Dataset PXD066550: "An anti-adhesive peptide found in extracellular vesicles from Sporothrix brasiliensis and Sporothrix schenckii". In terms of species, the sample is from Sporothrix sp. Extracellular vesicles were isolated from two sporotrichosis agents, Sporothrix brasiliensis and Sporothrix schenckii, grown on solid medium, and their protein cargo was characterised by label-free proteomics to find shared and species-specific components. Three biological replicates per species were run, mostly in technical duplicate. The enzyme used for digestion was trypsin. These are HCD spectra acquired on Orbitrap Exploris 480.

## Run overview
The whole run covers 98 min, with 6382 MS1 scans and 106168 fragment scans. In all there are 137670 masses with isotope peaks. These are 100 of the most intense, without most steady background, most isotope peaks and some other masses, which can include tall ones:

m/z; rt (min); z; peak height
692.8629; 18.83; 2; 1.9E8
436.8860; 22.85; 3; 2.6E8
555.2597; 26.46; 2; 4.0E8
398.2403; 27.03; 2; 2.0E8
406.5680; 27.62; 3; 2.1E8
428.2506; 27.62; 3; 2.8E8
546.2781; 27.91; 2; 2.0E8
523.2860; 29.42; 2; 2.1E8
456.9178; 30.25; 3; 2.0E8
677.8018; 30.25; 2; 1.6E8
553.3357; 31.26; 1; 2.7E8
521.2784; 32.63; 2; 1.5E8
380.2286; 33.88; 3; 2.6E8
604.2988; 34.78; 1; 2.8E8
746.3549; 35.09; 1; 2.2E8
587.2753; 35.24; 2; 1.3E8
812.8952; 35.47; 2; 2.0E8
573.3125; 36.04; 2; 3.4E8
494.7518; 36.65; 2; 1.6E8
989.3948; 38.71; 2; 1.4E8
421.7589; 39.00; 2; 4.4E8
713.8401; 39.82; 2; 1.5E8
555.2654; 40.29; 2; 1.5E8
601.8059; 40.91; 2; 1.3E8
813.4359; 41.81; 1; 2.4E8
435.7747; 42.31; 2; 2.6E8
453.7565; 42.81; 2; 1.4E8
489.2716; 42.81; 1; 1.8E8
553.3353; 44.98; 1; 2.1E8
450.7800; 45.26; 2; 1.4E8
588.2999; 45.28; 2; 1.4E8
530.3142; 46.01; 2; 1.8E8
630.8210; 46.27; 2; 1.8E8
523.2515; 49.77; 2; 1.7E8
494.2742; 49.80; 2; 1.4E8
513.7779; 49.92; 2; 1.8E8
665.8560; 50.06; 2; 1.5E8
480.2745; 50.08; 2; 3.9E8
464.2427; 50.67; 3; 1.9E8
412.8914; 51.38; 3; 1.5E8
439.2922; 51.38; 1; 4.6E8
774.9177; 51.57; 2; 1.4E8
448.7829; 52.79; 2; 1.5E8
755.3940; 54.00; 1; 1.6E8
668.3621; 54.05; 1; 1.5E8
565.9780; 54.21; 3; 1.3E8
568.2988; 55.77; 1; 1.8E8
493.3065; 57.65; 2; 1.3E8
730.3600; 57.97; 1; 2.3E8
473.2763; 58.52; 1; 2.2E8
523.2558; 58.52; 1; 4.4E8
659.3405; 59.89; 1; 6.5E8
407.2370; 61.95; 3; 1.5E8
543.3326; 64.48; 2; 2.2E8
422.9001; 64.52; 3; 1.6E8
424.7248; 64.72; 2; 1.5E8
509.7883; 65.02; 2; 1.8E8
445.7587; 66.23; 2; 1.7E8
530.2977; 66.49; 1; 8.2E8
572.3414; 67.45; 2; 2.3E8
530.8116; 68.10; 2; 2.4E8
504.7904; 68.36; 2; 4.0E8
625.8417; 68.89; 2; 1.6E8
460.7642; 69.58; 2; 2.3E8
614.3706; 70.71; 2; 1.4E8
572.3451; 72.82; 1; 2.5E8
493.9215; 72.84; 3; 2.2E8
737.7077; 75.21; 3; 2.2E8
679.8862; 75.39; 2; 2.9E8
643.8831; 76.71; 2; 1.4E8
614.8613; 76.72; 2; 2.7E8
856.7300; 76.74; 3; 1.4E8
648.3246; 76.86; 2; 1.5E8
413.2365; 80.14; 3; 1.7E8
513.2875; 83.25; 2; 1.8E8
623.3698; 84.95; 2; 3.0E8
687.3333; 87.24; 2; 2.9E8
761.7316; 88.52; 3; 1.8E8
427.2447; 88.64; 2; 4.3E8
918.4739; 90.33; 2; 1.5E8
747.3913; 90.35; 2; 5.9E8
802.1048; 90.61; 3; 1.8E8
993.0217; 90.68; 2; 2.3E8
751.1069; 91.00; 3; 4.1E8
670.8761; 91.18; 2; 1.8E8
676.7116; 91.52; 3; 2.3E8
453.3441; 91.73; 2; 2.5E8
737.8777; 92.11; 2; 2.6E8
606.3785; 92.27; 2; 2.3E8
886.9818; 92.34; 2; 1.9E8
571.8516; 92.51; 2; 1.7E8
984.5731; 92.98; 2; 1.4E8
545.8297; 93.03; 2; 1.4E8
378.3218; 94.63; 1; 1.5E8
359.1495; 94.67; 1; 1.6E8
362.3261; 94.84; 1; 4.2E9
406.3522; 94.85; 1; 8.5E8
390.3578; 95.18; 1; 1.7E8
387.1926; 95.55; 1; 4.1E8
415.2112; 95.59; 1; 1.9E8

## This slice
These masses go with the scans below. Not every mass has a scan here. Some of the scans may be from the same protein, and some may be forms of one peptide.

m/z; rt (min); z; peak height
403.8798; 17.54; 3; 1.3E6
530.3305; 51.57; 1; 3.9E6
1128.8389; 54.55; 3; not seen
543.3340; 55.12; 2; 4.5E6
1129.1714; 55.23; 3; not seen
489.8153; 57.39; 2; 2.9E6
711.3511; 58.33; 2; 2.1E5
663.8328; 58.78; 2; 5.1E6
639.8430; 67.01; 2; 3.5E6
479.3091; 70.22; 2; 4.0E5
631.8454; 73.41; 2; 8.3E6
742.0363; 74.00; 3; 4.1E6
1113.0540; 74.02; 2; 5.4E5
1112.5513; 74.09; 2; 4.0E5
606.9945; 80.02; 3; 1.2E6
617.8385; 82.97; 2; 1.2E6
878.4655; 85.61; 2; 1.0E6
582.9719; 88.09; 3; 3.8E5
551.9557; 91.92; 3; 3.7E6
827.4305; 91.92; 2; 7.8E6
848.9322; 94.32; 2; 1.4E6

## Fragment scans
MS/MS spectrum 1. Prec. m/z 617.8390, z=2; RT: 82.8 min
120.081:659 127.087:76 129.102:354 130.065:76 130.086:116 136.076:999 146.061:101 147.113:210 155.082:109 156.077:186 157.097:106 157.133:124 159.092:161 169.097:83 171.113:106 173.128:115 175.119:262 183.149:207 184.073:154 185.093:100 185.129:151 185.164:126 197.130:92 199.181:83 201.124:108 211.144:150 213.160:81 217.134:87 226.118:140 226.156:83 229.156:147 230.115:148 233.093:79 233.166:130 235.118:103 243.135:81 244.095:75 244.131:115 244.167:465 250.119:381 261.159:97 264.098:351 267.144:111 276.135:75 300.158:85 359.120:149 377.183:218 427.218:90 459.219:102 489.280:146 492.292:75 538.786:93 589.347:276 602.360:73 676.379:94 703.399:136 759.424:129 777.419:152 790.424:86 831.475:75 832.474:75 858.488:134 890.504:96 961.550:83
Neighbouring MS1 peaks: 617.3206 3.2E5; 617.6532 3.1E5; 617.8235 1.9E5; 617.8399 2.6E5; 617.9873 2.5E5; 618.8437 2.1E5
Top candidate: (+43.01)-GYLVESVSIPK
Conf.: 0.85
Other candidates: another sequence or form (0.15)
Protein: RRM domain-containing protein (SEUCBS140593_006842, A0ABP0C8I7, Sporothrix eucalyptigena)
Peak annotations:
147.113  y1+ +K
244.167  y2+ +P
759.424  y7+
858.488  y8+ +V
264.098  b2+ +(+43.01)-GY
377.183  b3+ +L
129.102  y1-H2O+
130.086  y1-NH3+
226.156  y2-H2O+
136.076  imm(Y)

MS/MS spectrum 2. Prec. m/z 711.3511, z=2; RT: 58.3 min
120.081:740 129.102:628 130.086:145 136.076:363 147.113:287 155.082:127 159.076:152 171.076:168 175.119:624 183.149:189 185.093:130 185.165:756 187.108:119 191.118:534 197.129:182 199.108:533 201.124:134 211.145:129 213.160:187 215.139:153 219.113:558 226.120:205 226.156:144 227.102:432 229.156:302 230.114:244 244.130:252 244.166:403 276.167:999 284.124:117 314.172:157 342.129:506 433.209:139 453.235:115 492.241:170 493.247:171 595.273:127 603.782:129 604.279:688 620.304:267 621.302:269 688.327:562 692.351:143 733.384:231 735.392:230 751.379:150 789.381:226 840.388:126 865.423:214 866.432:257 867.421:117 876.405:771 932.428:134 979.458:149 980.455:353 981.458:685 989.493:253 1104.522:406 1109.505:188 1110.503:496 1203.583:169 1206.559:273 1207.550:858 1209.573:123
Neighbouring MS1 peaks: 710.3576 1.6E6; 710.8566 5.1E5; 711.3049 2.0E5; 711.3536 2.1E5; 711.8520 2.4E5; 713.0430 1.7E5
Top candidate: AFVDLSTPTEADR
Conf.: 0.99
Other candidates: none
Protein: RRM domain-containing protein (SEUCBS140593_006842, A0ABP0C8I7, Sporothrix eucalyptigena)
Peak annotations:
175.119  y1+ +R
688.327  y6+
789.381  y7+ +T
876.405  y8+ +S
989.493  y9+ +L
1104.522  y10+ +D
1203.583  y11+ +V
219.113  b2+ +AF
433.209  b4+ +VD
191.118  a2+
120.081  imm(F)

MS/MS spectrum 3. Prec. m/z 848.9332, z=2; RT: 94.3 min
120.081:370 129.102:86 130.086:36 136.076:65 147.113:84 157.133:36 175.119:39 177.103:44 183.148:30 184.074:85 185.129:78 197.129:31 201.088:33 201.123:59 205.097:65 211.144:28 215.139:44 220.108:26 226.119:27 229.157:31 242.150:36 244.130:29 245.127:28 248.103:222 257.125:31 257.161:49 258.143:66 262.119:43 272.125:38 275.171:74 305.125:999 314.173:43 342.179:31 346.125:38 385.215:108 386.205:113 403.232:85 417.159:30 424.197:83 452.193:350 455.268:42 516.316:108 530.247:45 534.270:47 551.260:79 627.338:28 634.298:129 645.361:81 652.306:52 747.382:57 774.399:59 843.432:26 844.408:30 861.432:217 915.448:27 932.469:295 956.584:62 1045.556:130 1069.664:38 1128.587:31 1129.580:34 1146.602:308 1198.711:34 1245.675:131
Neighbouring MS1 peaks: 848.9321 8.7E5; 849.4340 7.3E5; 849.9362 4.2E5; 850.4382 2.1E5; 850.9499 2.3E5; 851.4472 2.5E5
Top candidate: (+43.01)-GFGFVTLASEELQQK
Conf.: 0.90
Other candidates: none
Protein: RRM domain-containing protein (SEUCBS140593_006842, A0ABP0C8I7, Sporothrix eucalyptigena)
Peak annotations:
147.113  y1+ +K
275.171  y2+ +Q
403.232  y3+ +Q
516.316  y4+ +L
645.361  y5+ +E
774.399  y6+ +E
861.432  y7+ +S
932.469  y8+ +A
1045.556  y9+ +L
1146.602  y10+ +T
1245.675  y11+ +V
248.103  b2+ +(+43.01)-GF
305.125  b3+ +G
452.193  b4+ +F
551.260  b5+ +V
652.306  b6+ +T
129.102  y1-H2O+
130.086  y1-NH3+
257.161  y2-H2O+
258.143  y2-NH3+
386.205  y3-NH3+
844.408  y7-NH3+
915.448  y8-NH3+
1128.587  y10-H2O+
1129.580  y10-NH3+
634.298  b6-H2O+
747.382  b7-H2O+
220.108  a2+
424.197  a4+
157.133  int. LA-CO
177.103  int. FG-CO
185.129  int. LA
197.129  int. TL-H2O
201.123  int. VT
205.097  int. FG
215.139  int. TL
242.150  int. LQ
257.125  int. QQ
346.125  int. SEE
417.159  int. ASEE
120.081  imm(F)

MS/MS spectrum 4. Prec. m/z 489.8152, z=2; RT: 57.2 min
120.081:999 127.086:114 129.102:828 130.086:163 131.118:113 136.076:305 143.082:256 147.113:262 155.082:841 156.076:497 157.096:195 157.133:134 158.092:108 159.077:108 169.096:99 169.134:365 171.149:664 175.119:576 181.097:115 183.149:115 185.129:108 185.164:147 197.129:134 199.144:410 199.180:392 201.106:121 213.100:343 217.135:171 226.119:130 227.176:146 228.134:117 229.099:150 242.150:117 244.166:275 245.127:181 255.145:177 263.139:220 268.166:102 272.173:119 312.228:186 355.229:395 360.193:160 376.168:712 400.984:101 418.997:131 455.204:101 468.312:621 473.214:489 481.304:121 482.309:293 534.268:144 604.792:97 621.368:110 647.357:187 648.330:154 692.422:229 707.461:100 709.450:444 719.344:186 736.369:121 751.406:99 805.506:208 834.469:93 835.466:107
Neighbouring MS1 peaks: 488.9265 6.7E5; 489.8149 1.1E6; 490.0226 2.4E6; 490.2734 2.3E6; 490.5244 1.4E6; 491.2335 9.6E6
Top candidate: (+43.01)-IALRPIPR
Conf.: 0.70
Other candidates: another sequence or form (0.30)
Protein: RRM domain-containing protein (SEUCBS140593_006842, A0ABP0C8I7, Sporothrix eucalyptigena), if the peptide is right
Peak annotations:
175.119  y1+ +R
272.173  y2+ +P
482.309  y4+ +PI
157.096  b1+ +(+43.01)-I
228.134  b2+ +A
707.461  b6+
158.092  y1-NH3+
255.145  y2-NH3+
805.506  y7-NH3+
129.102  a1+
481.304  precursor-NH3++

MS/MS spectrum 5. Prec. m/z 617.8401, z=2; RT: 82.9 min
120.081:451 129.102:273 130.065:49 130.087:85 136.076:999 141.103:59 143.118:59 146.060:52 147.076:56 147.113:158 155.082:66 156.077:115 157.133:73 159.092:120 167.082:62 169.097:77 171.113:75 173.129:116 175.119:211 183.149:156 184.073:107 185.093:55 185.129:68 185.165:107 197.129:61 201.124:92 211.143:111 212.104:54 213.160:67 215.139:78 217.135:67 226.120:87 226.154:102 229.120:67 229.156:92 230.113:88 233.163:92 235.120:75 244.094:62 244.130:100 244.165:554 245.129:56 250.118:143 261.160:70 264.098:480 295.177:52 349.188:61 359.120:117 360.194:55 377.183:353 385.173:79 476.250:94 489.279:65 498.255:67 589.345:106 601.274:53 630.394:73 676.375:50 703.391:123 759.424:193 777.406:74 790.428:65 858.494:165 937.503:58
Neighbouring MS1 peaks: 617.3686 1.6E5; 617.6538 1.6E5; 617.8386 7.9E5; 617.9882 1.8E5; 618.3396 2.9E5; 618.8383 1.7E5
The same precursor as scan 1 and at about the same time. The peaks in common include scan 1's b2+, b3+, y1+, y2+, y7+ and y8+.
Top candidate: (+43.01)-GYLVESVSIPK
Conf.: 0.85
Other candidates: another sequence or form (0.15)
Protein: RRM domain-containing protein (SEUCBS140593_006842, A0ABP0C8I7, Sporothrix eucalyptigena)
Peak annotations:
147.113  y1+ +K
244.165  y2+ +P
759.424  y7+
858.494  y8+ +V
264.098  b2+ +(+43.01)-GY
377.183  b3+ +L
476.250  b4+ +V
129.102  y1-H2O+
130.087  y1-NH3+
226.154  y2-H2O+
349.188  a3+
136.076  imm(Y)

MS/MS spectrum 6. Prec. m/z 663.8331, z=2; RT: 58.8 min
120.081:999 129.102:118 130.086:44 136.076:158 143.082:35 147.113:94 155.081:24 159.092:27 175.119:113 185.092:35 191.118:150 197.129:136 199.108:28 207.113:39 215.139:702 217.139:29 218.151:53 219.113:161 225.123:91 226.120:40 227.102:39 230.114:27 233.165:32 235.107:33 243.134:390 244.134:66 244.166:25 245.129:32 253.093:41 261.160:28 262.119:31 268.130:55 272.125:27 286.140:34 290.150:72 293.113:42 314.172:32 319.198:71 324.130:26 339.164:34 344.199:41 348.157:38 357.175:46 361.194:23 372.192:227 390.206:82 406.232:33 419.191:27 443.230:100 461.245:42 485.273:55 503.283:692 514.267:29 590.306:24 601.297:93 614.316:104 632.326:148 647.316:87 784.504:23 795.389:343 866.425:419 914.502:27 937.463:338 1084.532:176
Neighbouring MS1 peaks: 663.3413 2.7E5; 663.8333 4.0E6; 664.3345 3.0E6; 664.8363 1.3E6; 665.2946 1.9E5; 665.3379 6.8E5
Top candidate: ELFAAYEPSTAK
Conf.: 0.99
Other candidates: none
Protein: RRM domain-containing protein (SEUCBS140593_006842, A0ABP0C8I7, Sporothrix eucalyptigena)
Peak annotations:
147.113  y1+ +K
218.151  y2+ +A
319.198  y3+ +T
406.232  y4+ +S
503.283  y5+ +P
632.326  y6+ +E
795.389  y7+ +Y
866.425  y8+ +A
937.463  y9+ +A
1084.532  y10+ +F
243.134  b2+ +EL
390.206  b3+ +F
461.245  b4+ +A
129.102  y1-H2O+
130.086  y1-NH3+
485.273  y5-H2O+
614.316  y6-H2O+
590.306  y11-H2O++
225.123  b2-H2O+
372.192  b3-H2O+
443.230  b4-H2O+
514.267  b5-H2O+
215.139  a2+
143.082  int. AA
185.092  int. PS
191.118  int. FA-CO
199.108  int. EP-CO
207.113  int. AY-CO
219.113  int. FA
227.102  int. EP
233.165  int. LF-CO
235.107  int. AY
261.160  int. LF
268.130  int. PST-H2O
286.140  int. PST
290.150  int. FAA
293.113  int. YE
357.175  int. PSTA
120.081  imm(F)
136.076  imm(Y)

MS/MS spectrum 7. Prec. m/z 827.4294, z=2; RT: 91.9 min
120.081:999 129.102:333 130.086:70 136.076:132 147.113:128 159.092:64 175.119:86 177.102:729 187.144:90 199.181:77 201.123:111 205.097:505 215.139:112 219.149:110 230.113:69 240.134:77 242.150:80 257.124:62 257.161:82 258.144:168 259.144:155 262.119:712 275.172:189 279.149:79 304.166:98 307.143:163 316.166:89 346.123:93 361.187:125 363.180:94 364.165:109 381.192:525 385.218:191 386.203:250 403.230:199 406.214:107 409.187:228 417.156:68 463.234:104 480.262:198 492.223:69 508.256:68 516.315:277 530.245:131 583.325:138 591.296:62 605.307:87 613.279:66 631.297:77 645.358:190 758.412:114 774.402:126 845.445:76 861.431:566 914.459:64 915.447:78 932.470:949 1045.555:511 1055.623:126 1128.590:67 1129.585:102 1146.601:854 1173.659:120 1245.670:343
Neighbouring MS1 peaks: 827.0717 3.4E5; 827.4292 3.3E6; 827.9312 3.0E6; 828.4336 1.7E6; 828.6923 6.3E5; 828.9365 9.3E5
Compared with scan 3, the neutral mass is about 43.01 Da lighter. The peaks in common include that scan's y4+, y5+, y6+, y7+, y8+, y9+, y10+ and y11+. Moved by the same mass: that scan's b2+ to 205.097, b3+ to 262.119, b4+ to 409.187, b5+ to 508.256.
Top candidate: GFGFVTLASEELQQK
Conf.: 0.99
Other candidates: none
Protein: RRM domain-containing protein (SEUCBS140593_006842, A0ABP0C8I7, Sporothrix eucalyptigena)
Peak annotations:
147.113  y1+ +K
275.172  y2+ +Q
403.230  y3+ +Q
516.315  y4+ +L
645.358  y5+ +E
774.402  y6+ +E
861.431  y7+ +S
932.470  y8+ +A
1045.555  y9+ +L
1146.601  y10+ +T
1245.670  y11+ +V
205.097  b2+ +GF
262.119  b3+ +G
409.187  b4+ +F
508.256  b5+ +V
129.102  y1-H2O+
130.086  y1-NH3+
257.161  y2-H2O+
258.144  y2-NH3+
385.218  y3-H2O+
386.203  y3-NH3+
914.459  y8-H2O+
915.447  y8-NH3+
1128.590  y10-H2O+
591.296  b6-H2O+
177.102  a2+
381.192  a4+
480.262  a5+
187.144  int. TL-CO
201.123  int. VT
215.139  int. TL
242.150  int. LQ
257.124  int. QQ
304.166  int. GFV
346.123  int. SEE
120.081  imm(F)

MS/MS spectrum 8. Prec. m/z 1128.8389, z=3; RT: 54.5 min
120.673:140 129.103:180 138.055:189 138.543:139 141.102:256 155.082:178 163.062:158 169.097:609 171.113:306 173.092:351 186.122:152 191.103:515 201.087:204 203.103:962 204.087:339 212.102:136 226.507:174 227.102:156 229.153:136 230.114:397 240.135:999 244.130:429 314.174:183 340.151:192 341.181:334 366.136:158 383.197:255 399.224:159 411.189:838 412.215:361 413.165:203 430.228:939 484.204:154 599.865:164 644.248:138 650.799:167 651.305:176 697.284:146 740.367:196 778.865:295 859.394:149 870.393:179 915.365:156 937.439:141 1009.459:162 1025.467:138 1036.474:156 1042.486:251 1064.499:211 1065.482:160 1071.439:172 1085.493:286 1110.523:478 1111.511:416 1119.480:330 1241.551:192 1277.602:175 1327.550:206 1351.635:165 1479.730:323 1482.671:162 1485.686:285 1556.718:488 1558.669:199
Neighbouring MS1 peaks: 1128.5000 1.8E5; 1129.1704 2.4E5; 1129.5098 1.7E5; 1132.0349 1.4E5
Top candidate: VAIDSPDKTDEEANAPEGEAN(+0.98)GENVEAEAPAATA selected as M+1
Conf.: 0.45
Other candidates: VAIDSPDKTDEEANAPEGEANGEN(+0.98)VEAEAPAATA selected as M+1 (0.10); another sequence or form (0.45)
Protein: RRM domain-containing protein (SEUCBS140593_006842, A0ABP0C8I7, Sporothrix eucalyptigena), if the peptide is right
Peak annotations for the leading candidate:
191.103  y2+ +TA
430.228  y5+ +PAA
171.113  b2+ +VA
399.224  b4+ +ID
650.799  b12++
1485.686  b14+ +AN
1556.718  b15+ +A
778.865  b15++
173.092  y2-H2O+
244.130  y3-H2O+
412.215  y5-H2O+
1327.550  y14-NH3+
1025.467  b10-NH3+
240.135  int. APA
341.181  int. PDK
413.165  int. PEGE
484.204  int. PEGEA
651.305  b12++ 13C

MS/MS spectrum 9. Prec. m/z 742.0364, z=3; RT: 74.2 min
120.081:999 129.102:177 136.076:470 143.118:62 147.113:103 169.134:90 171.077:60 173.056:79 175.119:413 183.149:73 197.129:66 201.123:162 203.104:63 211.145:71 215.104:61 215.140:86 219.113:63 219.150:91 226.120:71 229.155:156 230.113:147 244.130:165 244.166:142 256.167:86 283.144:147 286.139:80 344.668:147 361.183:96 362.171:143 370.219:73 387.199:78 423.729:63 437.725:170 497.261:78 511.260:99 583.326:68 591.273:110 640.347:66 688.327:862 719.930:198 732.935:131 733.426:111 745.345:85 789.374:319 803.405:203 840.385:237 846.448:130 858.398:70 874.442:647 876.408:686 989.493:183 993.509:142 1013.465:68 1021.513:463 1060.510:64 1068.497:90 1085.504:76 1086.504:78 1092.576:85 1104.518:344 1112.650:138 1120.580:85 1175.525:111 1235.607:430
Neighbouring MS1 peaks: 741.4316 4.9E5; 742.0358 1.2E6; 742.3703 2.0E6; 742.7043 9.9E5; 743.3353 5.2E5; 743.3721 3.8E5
Compared with scan 2, this peptide measures about 802.40 Da heavier. Recurring here: scan 2's y1+, y6+, y7+, y8+, y9+ and y10+. Moved by the same mass: scan 2's b2+ to 1021.513 (b9+ here), b4+ to 1235.607 (b11+ here).
Top candidate: TERPVGYAFVDLSTPTEADR
Conf.: 0.99
Other candidates: none
Protein: RRM domain-containing protein (SEUCBS140593_006842, A0ABP0C8I7, Sporothrix eucalyptigena)
Peak annotations:
175.119  y1+ +R
361.183  y3+ +AD
591.273  y5+ +TE
688.327  y6+ +P
344.668  y6++
789.374  y7+ +T
876.408  y8+ +S
989.493  y9+ +L
1104.518  y10+ +D
387.199  b3+ +TER
583.326  b5+ +PV
640.347  b6+ +G
803.405  b7+ +Y
874.442  b8+ +A
437.725  b8++
1021.513  b9+ +F
511.260  b9++
1120.580  b10+ +V
1235.607  b11+ +D
858.398  y8-H2O+
1086.504  y10-H2O+
203.104  a2+
846.448  a8+
169.134  int. PV-CO
197.129  int. PV
201.123  int. LS
215.104  int. VD
219.113  int. AF
286.139  int. STP
362.171  int. FVD
120.081  imm(F)
136.076  imm(Y)

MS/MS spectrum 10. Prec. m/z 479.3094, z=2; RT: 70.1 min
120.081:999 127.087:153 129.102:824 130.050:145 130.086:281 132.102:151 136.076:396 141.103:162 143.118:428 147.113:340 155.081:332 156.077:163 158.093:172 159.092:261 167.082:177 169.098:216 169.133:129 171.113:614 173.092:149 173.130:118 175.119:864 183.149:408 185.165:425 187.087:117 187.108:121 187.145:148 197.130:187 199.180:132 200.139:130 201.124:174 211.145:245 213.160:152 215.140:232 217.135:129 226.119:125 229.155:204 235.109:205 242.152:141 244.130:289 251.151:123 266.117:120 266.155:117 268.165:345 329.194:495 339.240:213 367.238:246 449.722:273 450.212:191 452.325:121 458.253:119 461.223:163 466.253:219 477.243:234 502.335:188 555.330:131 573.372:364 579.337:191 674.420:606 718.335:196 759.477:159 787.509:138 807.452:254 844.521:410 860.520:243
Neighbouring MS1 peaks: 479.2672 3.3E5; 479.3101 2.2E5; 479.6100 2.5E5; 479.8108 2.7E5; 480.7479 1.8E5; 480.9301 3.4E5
Top candidate: LGLTATLLR
Conf.: 0.99
Other candidates: none
Protein: DNA 3'-5' helicase (SSL2_3, A0ABP0D1Z2, Sporothrix eucalyptigena)
Peak annotations:
175.119  y1+ +R
502.335  y4+ +TLL
573.372  y5+ +A
674.420  y6+ +T
787.509  y7+ +L
844.521  y8+ +G
171.113  b2+ +LG
158.093  y1-NH3+
143.118  a2+

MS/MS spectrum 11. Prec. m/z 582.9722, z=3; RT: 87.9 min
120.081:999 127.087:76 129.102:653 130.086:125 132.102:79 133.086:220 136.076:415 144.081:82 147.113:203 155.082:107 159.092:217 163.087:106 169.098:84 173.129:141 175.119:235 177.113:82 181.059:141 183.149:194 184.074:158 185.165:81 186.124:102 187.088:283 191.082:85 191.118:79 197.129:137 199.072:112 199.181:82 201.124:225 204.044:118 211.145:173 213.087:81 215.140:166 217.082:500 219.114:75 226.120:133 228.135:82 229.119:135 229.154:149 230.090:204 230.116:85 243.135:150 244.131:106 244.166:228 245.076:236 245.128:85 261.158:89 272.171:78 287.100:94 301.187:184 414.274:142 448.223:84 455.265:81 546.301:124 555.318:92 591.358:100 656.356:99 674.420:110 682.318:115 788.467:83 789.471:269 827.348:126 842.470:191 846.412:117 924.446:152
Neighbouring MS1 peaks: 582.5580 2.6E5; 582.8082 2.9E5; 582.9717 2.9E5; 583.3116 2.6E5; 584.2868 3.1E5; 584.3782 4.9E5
Top candidate: EDDKIEDLNFLIGPK selected as M+1
Conf.: 0.99
Other candidates: none
Protein: DNA 3'-5' helicase (SSL2_3, A0ABP0D1Z2, Sporothrix eucalyptigena)
Peak annotations:
147.113  y1+ +K
244.166  y2+ +P
301.187  y3+ +G
414.274  y4+ +I
674.420  y6+ +FL
788.467  y7+ +N
245.076  b2+ +ED
129.102  y1-H2O+
130.086  y1-NH3+
827.348  b7-H2O+
217.082  a2+
120.081  imm(F)
789.471  y7+ 13C

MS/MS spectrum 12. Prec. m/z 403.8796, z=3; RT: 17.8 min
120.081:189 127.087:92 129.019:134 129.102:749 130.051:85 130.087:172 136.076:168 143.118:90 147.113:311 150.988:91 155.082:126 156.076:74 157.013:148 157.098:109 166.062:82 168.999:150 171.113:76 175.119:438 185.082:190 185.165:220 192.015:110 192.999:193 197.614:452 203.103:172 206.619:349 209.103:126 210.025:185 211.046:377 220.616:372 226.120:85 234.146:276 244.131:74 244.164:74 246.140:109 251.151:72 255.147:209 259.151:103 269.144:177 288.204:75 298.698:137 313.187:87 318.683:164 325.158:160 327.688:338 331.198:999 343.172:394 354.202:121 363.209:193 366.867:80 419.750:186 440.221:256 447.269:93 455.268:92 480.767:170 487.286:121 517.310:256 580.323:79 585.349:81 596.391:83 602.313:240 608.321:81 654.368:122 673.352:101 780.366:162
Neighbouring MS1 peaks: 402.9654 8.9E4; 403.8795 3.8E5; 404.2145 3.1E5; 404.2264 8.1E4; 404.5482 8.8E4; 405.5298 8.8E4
Top candidate: ERGPPADGVPSK
Conf.: 0.99
Other candidates: none
Protein: RRM domain-containing protein (SEUCBS140593_006842, A0ABP0C8I7, Sporothrix eucalyptigena)
Peak annotations:
147.113  y1+ +K
234.146  y2+ +S
331.198  y3+ +P
487.286  y5+ +GV
602.313  y6+ +D
673.352  y7+ +A
343.172  b3+ +ERG
440.221  b4+ +P
220.616  b4++
269.144  b5++ +P
608.321  b6+ +A
780.366  b8+ +DG
129.102  y1-H2O+
130.087  y1-NH3+
313.187  y3-H2O+
157.098  y3-H2O++
325.158  b3-H2O+
580.323  a6+

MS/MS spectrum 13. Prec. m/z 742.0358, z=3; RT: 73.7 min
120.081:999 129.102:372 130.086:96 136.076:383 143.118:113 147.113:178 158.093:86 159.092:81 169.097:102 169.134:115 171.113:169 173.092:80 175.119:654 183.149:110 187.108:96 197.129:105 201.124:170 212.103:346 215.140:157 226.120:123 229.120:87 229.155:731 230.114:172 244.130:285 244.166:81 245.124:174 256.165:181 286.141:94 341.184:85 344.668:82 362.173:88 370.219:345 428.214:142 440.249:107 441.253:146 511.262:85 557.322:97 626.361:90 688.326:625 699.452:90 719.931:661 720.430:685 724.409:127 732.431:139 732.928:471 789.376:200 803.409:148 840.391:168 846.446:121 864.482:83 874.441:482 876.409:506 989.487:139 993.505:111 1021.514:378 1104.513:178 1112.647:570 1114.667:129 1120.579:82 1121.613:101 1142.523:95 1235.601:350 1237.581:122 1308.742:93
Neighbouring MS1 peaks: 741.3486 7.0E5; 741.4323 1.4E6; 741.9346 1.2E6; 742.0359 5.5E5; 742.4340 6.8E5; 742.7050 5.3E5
The same precursor as scan 9. Recurring here: scan 9's b11+, y1+, y6+, y6++, y7+, y8+, y9+ and y10+.
Top candidate: TERPVGYAFVDLSTPTEADR
Conf.: 0.90
Other candidates: none
Protein: RRM domain-containing protein (SEUCBS140593_006842, A0ABP0C8I7, Sporothrix eucalyptigena)
Peak annotations:
175.119  y1+ +R
688.326  y6+
344.668  y6++
789.376  y7+ +T
876.409  y8+ +S
989.487  y9+ +L
1104.513  y10+ +D
803.409  b7+
874.441  b8+ +A
1021.514  b9+ +F
511.262  b9++
1120.579  b10+ +V
1235.601  b11+ +D
158.093  y1-NH3+
846.446  a8+
286.141  int. STP
362.173  int. FVD
120.081  imm(F)
136.076  imm(Y)

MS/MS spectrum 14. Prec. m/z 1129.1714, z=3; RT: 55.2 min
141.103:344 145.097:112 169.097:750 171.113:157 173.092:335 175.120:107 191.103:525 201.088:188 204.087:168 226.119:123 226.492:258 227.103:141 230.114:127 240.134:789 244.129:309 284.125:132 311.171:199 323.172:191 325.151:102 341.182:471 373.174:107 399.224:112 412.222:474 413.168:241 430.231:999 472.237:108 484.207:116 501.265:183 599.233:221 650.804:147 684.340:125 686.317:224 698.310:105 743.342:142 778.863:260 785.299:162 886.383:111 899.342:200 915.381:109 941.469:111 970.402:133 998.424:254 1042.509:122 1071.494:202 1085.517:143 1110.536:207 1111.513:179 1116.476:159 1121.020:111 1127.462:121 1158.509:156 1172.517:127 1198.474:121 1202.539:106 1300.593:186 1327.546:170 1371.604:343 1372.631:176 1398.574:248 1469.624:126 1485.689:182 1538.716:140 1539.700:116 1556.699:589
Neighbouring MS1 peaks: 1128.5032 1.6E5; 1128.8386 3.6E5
Top candidate: VAIDSPDKTDEEANAPEGEAN(+0.98)GENVEAEAPAATA selected as M+2
Conf.: 0.70
Other candidates: VAIDSPDKTDEEANAPEGEANGEN(+0.98)VEAEAPAATA selected as M+2 (0.15)
Protein: RRM domain-containing protein (SEUCBS140593_006842, A0ABP0C8I7, Sporothrix eucalyptigena)
Peak annotations for the leading candidate:
191.103  y2+ +TA
430.231  y5+ +PAA
501.265  y6+ +A
171.113  b2+ +VA
399.224  b4+ +ID
1042.509  b10+
1300.593  b12+ +EE
650.804  b12++
686.317  b13++ +A
1485.689  b14+ +N
743.342  b14++
1556.699  b15+ +A
778.863  b15++
173.092  y2-H2O+
244.129  y3-H2O+
412.222  y5-H2O+
1327.546  y14-NH3+
1538.716  b15-H2O+
1539.700  b15-NH3+
141.103  int. AP-CO
169.097  int. AP
201.088  int. EA
227.103  int. PE
240.134  int. APA
284.125  int. PEG
311.171  int. APAA
341.182  int. PDK
413.168  int. PEGE
484.207  int. PEGEA
599.233  int. PEGEAN(+0.98)

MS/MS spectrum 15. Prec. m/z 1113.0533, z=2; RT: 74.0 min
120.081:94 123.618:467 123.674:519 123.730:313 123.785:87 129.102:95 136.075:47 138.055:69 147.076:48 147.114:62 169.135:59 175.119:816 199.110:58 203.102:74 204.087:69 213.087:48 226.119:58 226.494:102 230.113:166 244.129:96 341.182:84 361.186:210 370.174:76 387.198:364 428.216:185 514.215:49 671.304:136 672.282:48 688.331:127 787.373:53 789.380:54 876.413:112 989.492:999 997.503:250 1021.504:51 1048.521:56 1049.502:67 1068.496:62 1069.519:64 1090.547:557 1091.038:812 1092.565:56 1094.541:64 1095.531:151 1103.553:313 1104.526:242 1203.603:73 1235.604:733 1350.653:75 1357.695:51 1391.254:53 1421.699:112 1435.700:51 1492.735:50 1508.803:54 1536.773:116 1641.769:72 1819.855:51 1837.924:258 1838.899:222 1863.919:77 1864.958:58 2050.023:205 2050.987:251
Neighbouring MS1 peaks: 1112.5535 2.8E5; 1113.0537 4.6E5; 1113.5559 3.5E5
Top candidate: TERPVGYAFVDLSTPTEADR selected as M+1
Conf.: 0.99
Other candidates: none
Protein: RRM domain-containing protein (SEUCBS140593_006842, A0ABP0C8I7, Sporothrix eucalyptigena)
Peak annotations:
175.119  y1+ +R
361.186  y3+ +AD
688.331  y6+ +PTE
789.380  y7+ +T
876.413  y8+ +S
989.492  y9+ +L
1104.526  y10+ +D
1203.603  y11+ +V
1350.653  y12+ +F
1421.699  y13+ +A
1641.769  y15+ +GY
1837.924  y17+ +PV
997.503  y18++ +R
387.198  b3+ +TER
1021.504  b9+
1235.604  b11+ +VD
1435.700  b13+ +LS
1536.773  b14+ +T
1863.919  b17+ +PTE
671.304  y6-NH3+
1819.855  y17-H2O+
213.087  b2-H2O+
370.174  b3-NH3+
203.102  a2+
1103.553  precursor-H2O++
199.110  int. TP
514.215  int. PTEAD
120.081  imm(F)
136.075  imm(Y)

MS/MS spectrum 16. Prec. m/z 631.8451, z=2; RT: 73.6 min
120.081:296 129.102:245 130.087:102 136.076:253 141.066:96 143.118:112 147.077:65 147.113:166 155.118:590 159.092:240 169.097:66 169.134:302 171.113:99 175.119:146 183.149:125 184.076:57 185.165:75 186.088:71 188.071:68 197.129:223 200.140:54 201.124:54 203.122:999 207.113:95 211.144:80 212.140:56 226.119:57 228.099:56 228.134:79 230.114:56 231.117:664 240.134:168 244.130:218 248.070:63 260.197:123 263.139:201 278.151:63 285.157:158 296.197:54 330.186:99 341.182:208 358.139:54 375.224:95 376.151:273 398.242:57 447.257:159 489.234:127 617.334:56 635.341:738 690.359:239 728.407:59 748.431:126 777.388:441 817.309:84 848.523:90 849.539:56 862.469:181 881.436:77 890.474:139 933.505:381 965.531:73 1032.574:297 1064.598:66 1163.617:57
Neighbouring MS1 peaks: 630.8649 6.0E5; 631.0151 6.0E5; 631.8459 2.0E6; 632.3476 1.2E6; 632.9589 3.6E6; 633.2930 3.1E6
Top candidate: VMVANLPYDLK
Conf.: 0.99
Other candidates: none
Protein: RRM domain-containing protein (SEUCBS140593_006842, A0ABP0C8I7, Sporothrix eucalyptigena)
Peak annotations:
147.113  y1+ +K
260.197  y2+ +L
375.224  y3+ +D
635.341  y5+ +PY
748.431  y6+ +L
862.469  y7+ +N
933.505  y8+ +A
1032.574  y9+ +V
1163.617  y10+ +M
231.117  b2+ +VM
330.186  b3+ +V
129.102  y1-H2O+
130.087  y1-NH3+
617.334  y5-H2O+
203.122  a2+
285.157  int. VAN
376.151  int. PYD
398.242  int. VANL
489.234  int. LPYD
136.076  imm(Y)

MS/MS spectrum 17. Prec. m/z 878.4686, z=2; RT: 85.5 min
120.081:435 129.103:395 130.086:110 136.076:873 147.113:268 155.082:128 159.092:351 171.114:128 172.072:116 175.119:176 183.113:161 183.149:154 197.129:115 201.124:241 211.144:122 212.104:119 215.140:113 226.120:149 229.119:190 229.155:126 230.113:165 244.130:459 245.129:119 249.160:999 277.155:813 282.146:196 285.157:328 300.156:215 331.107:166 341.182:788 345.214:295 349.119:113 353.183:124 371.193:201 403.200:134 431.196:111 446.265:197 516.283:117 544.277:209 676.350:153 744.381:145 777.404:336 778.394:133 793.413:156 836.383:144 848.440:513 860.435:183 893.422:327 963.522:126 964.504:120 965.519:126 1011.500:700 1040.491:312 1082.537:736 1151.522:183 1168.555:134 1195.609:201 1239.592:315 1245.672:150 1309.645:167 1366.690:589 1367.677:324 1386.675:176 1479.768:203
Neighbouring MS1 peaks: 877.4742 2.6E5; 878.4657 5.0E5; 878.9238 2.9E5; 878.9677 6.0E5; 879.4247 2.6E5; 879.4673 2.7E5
Top candidate: LYIGNLAYATTEGELK
Conf.: 0.90
Other candidates: none
Protein: RRM domain-containing protein (SEUCBS140593_006842, A0ABP0C8I7, Sporothrix eucalyptigena)
Peak annotations:
147.113  y1+ +K
446.265  y4+ +GEL
676.350  y6+ +TE
777.404  y7+ +T
848.440  y8+ +A
1011.500  y9+ +Y
1082.537  y10+ +A
1195.609  y11+ +L
1309.645  y12+ +N
1366.690  y13+ +G
1479.768  y14+ +I
277.155  b2+ +LY
1367.677  b13+
129.103  y1-H2O+
130.086  y1-NH3+
544.277  b5-NH3+
249.160  a2+
171.114  int. IG
172.072  int. GN
282.146  int. GEL-H2O
285.157  int. IGN
300.156  int. GEL
136.076  imm(Y)

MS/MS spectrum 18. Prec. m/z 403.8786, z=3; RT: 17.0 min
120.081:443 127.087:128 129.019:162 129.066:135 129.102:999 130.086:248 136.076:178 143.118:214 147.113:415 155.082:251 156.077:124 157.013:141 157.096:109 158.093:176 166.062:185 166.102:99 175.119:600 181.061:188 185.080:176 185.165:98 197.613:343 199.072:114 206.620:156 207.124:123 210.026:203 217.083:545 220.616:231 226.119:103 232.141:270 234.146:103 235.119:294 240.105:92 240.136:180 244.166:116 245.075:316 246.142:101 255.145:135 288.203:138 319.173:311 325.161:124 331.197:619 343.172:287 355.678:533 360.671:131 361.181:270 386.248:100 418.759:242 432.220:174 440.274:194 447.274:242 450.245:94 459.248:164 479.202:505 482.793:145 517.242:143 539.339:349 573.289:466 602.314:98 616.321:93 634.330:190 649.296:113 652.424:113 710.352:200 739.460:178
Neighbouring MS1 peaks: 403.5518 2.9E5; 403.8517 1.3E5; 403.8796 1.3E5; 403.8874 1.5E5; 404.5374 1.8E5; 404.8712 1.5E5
Same precursor as scan 12. Recurring here: that scan's b3+, b4++, y1+, y2+, y3+ and y6+.
Top candidate: ERGPPADGVPSK
Conf.: 0.99
Other candidates: none
Protein: RRM domain-containing protein (SEUCBS140593_006842, A0ABP0C8I7, Sporothrix eucalyptigena)
Peak annotations:
147.113  y1+ +K
234.146  y2+ +S
331.197  y3+ +P
166.102  y3++
602.314  y6+ +DGV
343.172  b3+ +ERG
220.616  b4++ +P
129.102  y1-H2O+
130.086  y1-NH3+
157.096  y3-H2O++
207.124  y4-NH3++
325.161  b3-H2O+

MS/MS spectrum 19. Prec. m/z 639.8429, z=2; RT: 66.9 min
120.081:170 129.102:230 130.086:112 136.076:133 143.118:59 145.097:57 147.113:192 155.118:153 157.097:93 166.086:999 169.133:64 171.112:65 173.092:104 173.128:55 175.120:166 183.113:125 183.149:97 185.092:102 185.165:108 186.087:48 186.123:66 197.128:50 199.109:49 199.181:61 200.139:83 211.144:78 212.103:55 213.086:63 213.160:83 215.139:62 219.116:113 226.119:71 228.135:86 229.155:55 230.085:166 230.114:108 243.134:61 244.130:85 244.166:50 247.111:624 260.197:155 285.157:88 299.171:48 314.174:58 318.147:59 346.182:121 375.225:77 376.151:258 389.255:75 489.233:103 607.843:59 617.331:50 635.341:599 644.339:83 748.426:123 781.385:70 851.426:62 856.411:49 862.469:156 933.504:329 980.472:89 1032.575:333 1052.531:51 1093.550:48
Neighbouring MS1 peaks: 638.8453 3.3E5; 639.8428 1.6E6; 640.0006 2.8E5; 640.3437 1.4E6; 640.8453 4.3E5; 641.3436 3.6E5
Against scan 16, the neutral mass is about 16.00 Da heavier. Shared peaks include that scan's y1+, y2+, y3+, y5+, y6+, y7+, y8+ and y9+. Moved by the same mass: that scan's b2+ to 247.111, b3+ to 346.182.
Top candidate: VM(+15.99)VANLPYDLK
Conf.: 0.99
Other candidates: none
Protein: RRM domain-containing protein (SEUCBS140593_006842, A0ABP0C8I7, Sporothrix eucalyptigena)
Peak annotations:
147.113  y1+ +K
260.197  y2+ +L
375.225  y3+ +D
635.341  y5+ +PY
748.426  y6+ +L
862.469  y7+ +N
933.504  y8+ +A
1032.575  y9+ +V
247.111  b2+ +VM(+15.99)
346.182  b3+ +V
644.339  b6+ +ANL
129.102  y1-H2O+
130.086  y1-NH3+
617.331  y5-H2O+
183.113  b2-CH4SO+
219.116  a2+
607.843  precursor-CH4SO++
285.157  int. VAN
299.171  int. ANL
318.147  int. M(+15.99)VA
376.151  int. PYD
489.233  int. LPYD
136.076  imm(Y)
Probable co-eluting peptide: SPLEEFADTLR, charge 2, m/z 639.32; its peaks: y1+ 175.120, b2+ 185.092, y3+ 389.255, y7+ 851.426, y8+ 980.472, y9+ 1093.550

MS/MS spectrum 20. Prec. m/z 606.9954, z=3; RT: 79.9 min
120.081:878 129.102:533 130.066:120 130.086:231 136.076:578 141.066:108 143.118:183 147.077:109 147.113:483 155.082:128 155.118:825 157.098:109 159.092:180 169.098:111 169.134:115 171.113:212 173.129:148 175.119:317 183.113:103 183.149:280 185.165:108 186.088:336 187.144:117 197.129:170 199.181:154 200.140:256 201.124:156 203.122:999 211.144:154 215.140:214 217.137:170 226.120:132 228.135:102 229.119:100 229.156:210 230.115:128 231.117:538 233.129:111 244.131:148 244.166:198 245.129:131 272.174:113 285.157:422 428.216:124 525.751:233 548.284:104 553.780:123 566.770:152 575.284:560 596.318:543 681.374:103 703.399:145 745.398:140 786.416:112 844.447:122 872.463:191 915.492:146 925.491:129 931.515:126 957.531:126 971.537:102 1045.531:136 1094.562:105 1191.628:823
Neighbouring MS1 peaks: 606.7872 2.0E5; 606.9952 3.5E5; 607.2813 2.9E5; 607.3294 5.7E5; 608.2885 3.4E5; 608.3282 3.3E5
Compared with scan 16, the neutral mass is about 556.29 Da heavier. Recurring here: that scan's b2+ and y1+. Shifted by that mass: that scan's y3+ to 931.515 (y8+ here), y5+ to 1191.628 (y10+ here).
Top candidate: VMVANLPYDLKEDALK
Conf.: 0.90
Other candidates: none
Protein: RRM domain-containing protein (SEUCBS140593_006842, A0ABP0C8I7, Sporothrix eucalyptigena)
Peak annotations:
147.113  y1+ +K
703.399  y6+
931.515  y8+ +DL
1191.628  y10+ +PY
596.318  y10++
745.398  y13++ +ANL
231.117  b2+ +VM
129.102  y1-H2O+
130.086  y1-NH3+
786.416  y14-NH3++
203.122  a2+
285.157  int. VAN
136.076  imm(Y)

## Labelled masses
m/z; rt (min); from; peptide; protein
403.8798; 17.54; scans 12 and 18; ERGPPADGVPSK; RRM domain-containing protein (A0ABP0C8I7)
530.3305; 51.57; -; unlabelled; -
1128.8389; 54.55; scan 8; VAIDSPDKTDEEANAPEGEAN(+0.98)GENVEAEAPAATA selected as M+1 (only a guess); RRM domain-containing protein (A0ABP0C8I7), if the peptide is right
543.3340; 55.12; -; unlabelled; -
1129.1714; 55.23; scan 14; VAIDSPDKTDEEANAPEGEAN(+0.98)GENVEAEAPAATA selected as M+2 (uncertain); RRM domain-containing protein (A0ABP0C8I7)
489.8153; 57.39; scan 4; (+43.01)-IALRPIPR (uncertain); RRM domain-containing protein (A0ABP0C8I7), if the peptide is right
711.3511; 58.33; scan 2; AFVDLSTPTEADR; RRM domain-containing protein (A0ABP0C8I7)
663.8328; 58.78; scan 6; ELFAAYEPSTAK; RRM domain-containing protein (A0ABP0C8I7)
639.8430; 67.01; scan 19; VM(+15.99)VANLPYDLK; RRM domain-containing protein (A0ABP0C8I7)
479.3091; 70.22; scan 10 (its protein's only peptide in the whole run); LGLTATLLR; DNA 3'-5' helicase (A0ABP0D1Z2) (rests on one peptide)
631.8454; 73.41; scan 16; VMVANLPYDLK; RRM domain-containing protein (A0ABP0C8I7)
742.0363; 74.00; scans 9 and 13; TERPVGYAFVDLSTPTEADR; RRM domain-containing protein (A0ABP0C8I7)
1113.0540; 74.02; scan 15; TERPVGYAFVDLSTPTEADR selected as M+1; RRM domain-containing protein (A0ABP0C8I7)
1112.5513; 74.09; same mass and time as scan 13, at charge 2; TERPVGYAFVDLSTPTEADR; RRM domain-containing protein (A0ABP0C8I7)
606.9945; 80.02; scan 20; VMVANLPYDLKEDALK; RRM domain-containing protein (A0ABP0C8I7)
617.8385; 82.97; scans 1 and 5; (+43.01)-GYLVESVSIPK; RRM domain-containing protein (A0ABP0C8I7)
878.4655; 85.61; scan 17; LYIGNLAYATTEGELK; RRM domain-containing protein (A0ABP0C8I7)
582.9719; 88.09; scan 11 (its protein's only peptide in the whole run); EDDKIEDLNFLIGPK selected as M+1; DNA 3'-5' helicase (A0ABP0D1Z2) (rests on one peptide)
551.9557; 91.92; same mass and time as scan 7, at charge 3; GFGFVTLASEELQQK; RRM domain-containing protein (A0ABP0C8I7)
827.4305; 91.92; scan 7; GFGFVTLASEELQQK; RRM domain-containing protein (A0ABP0C8I7)
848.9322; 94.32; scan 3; (+43.01)-GFGFVTLASEELQQK; RRM domain-containing protein (A0ABP0C8I7)

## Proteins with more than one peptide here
- Scans 1, 2, 3, 5, 6, 7, 9, 12, 13, 14, 15, 16, 17, 18, 19 and 20: 10 peptides of RRM domain-containing protein (SEUCBS140593_006842, A0ABP0C8I7, Sporothrix eucalyptigena). These scans cover residues 48-63, 68-78, 82-101, 219-230, 233-260, 285-299 and 318-351 of its 351 residues. Scans 4 and 8 may belong here too.
- Scans 10 and 11: 2 peptides of DNA 3'-5' helicase (SSL2_3, A0ABP0D1Z2, Sporothrix eucalyptigena). These scans cover residues 511-534 of its 862 residues.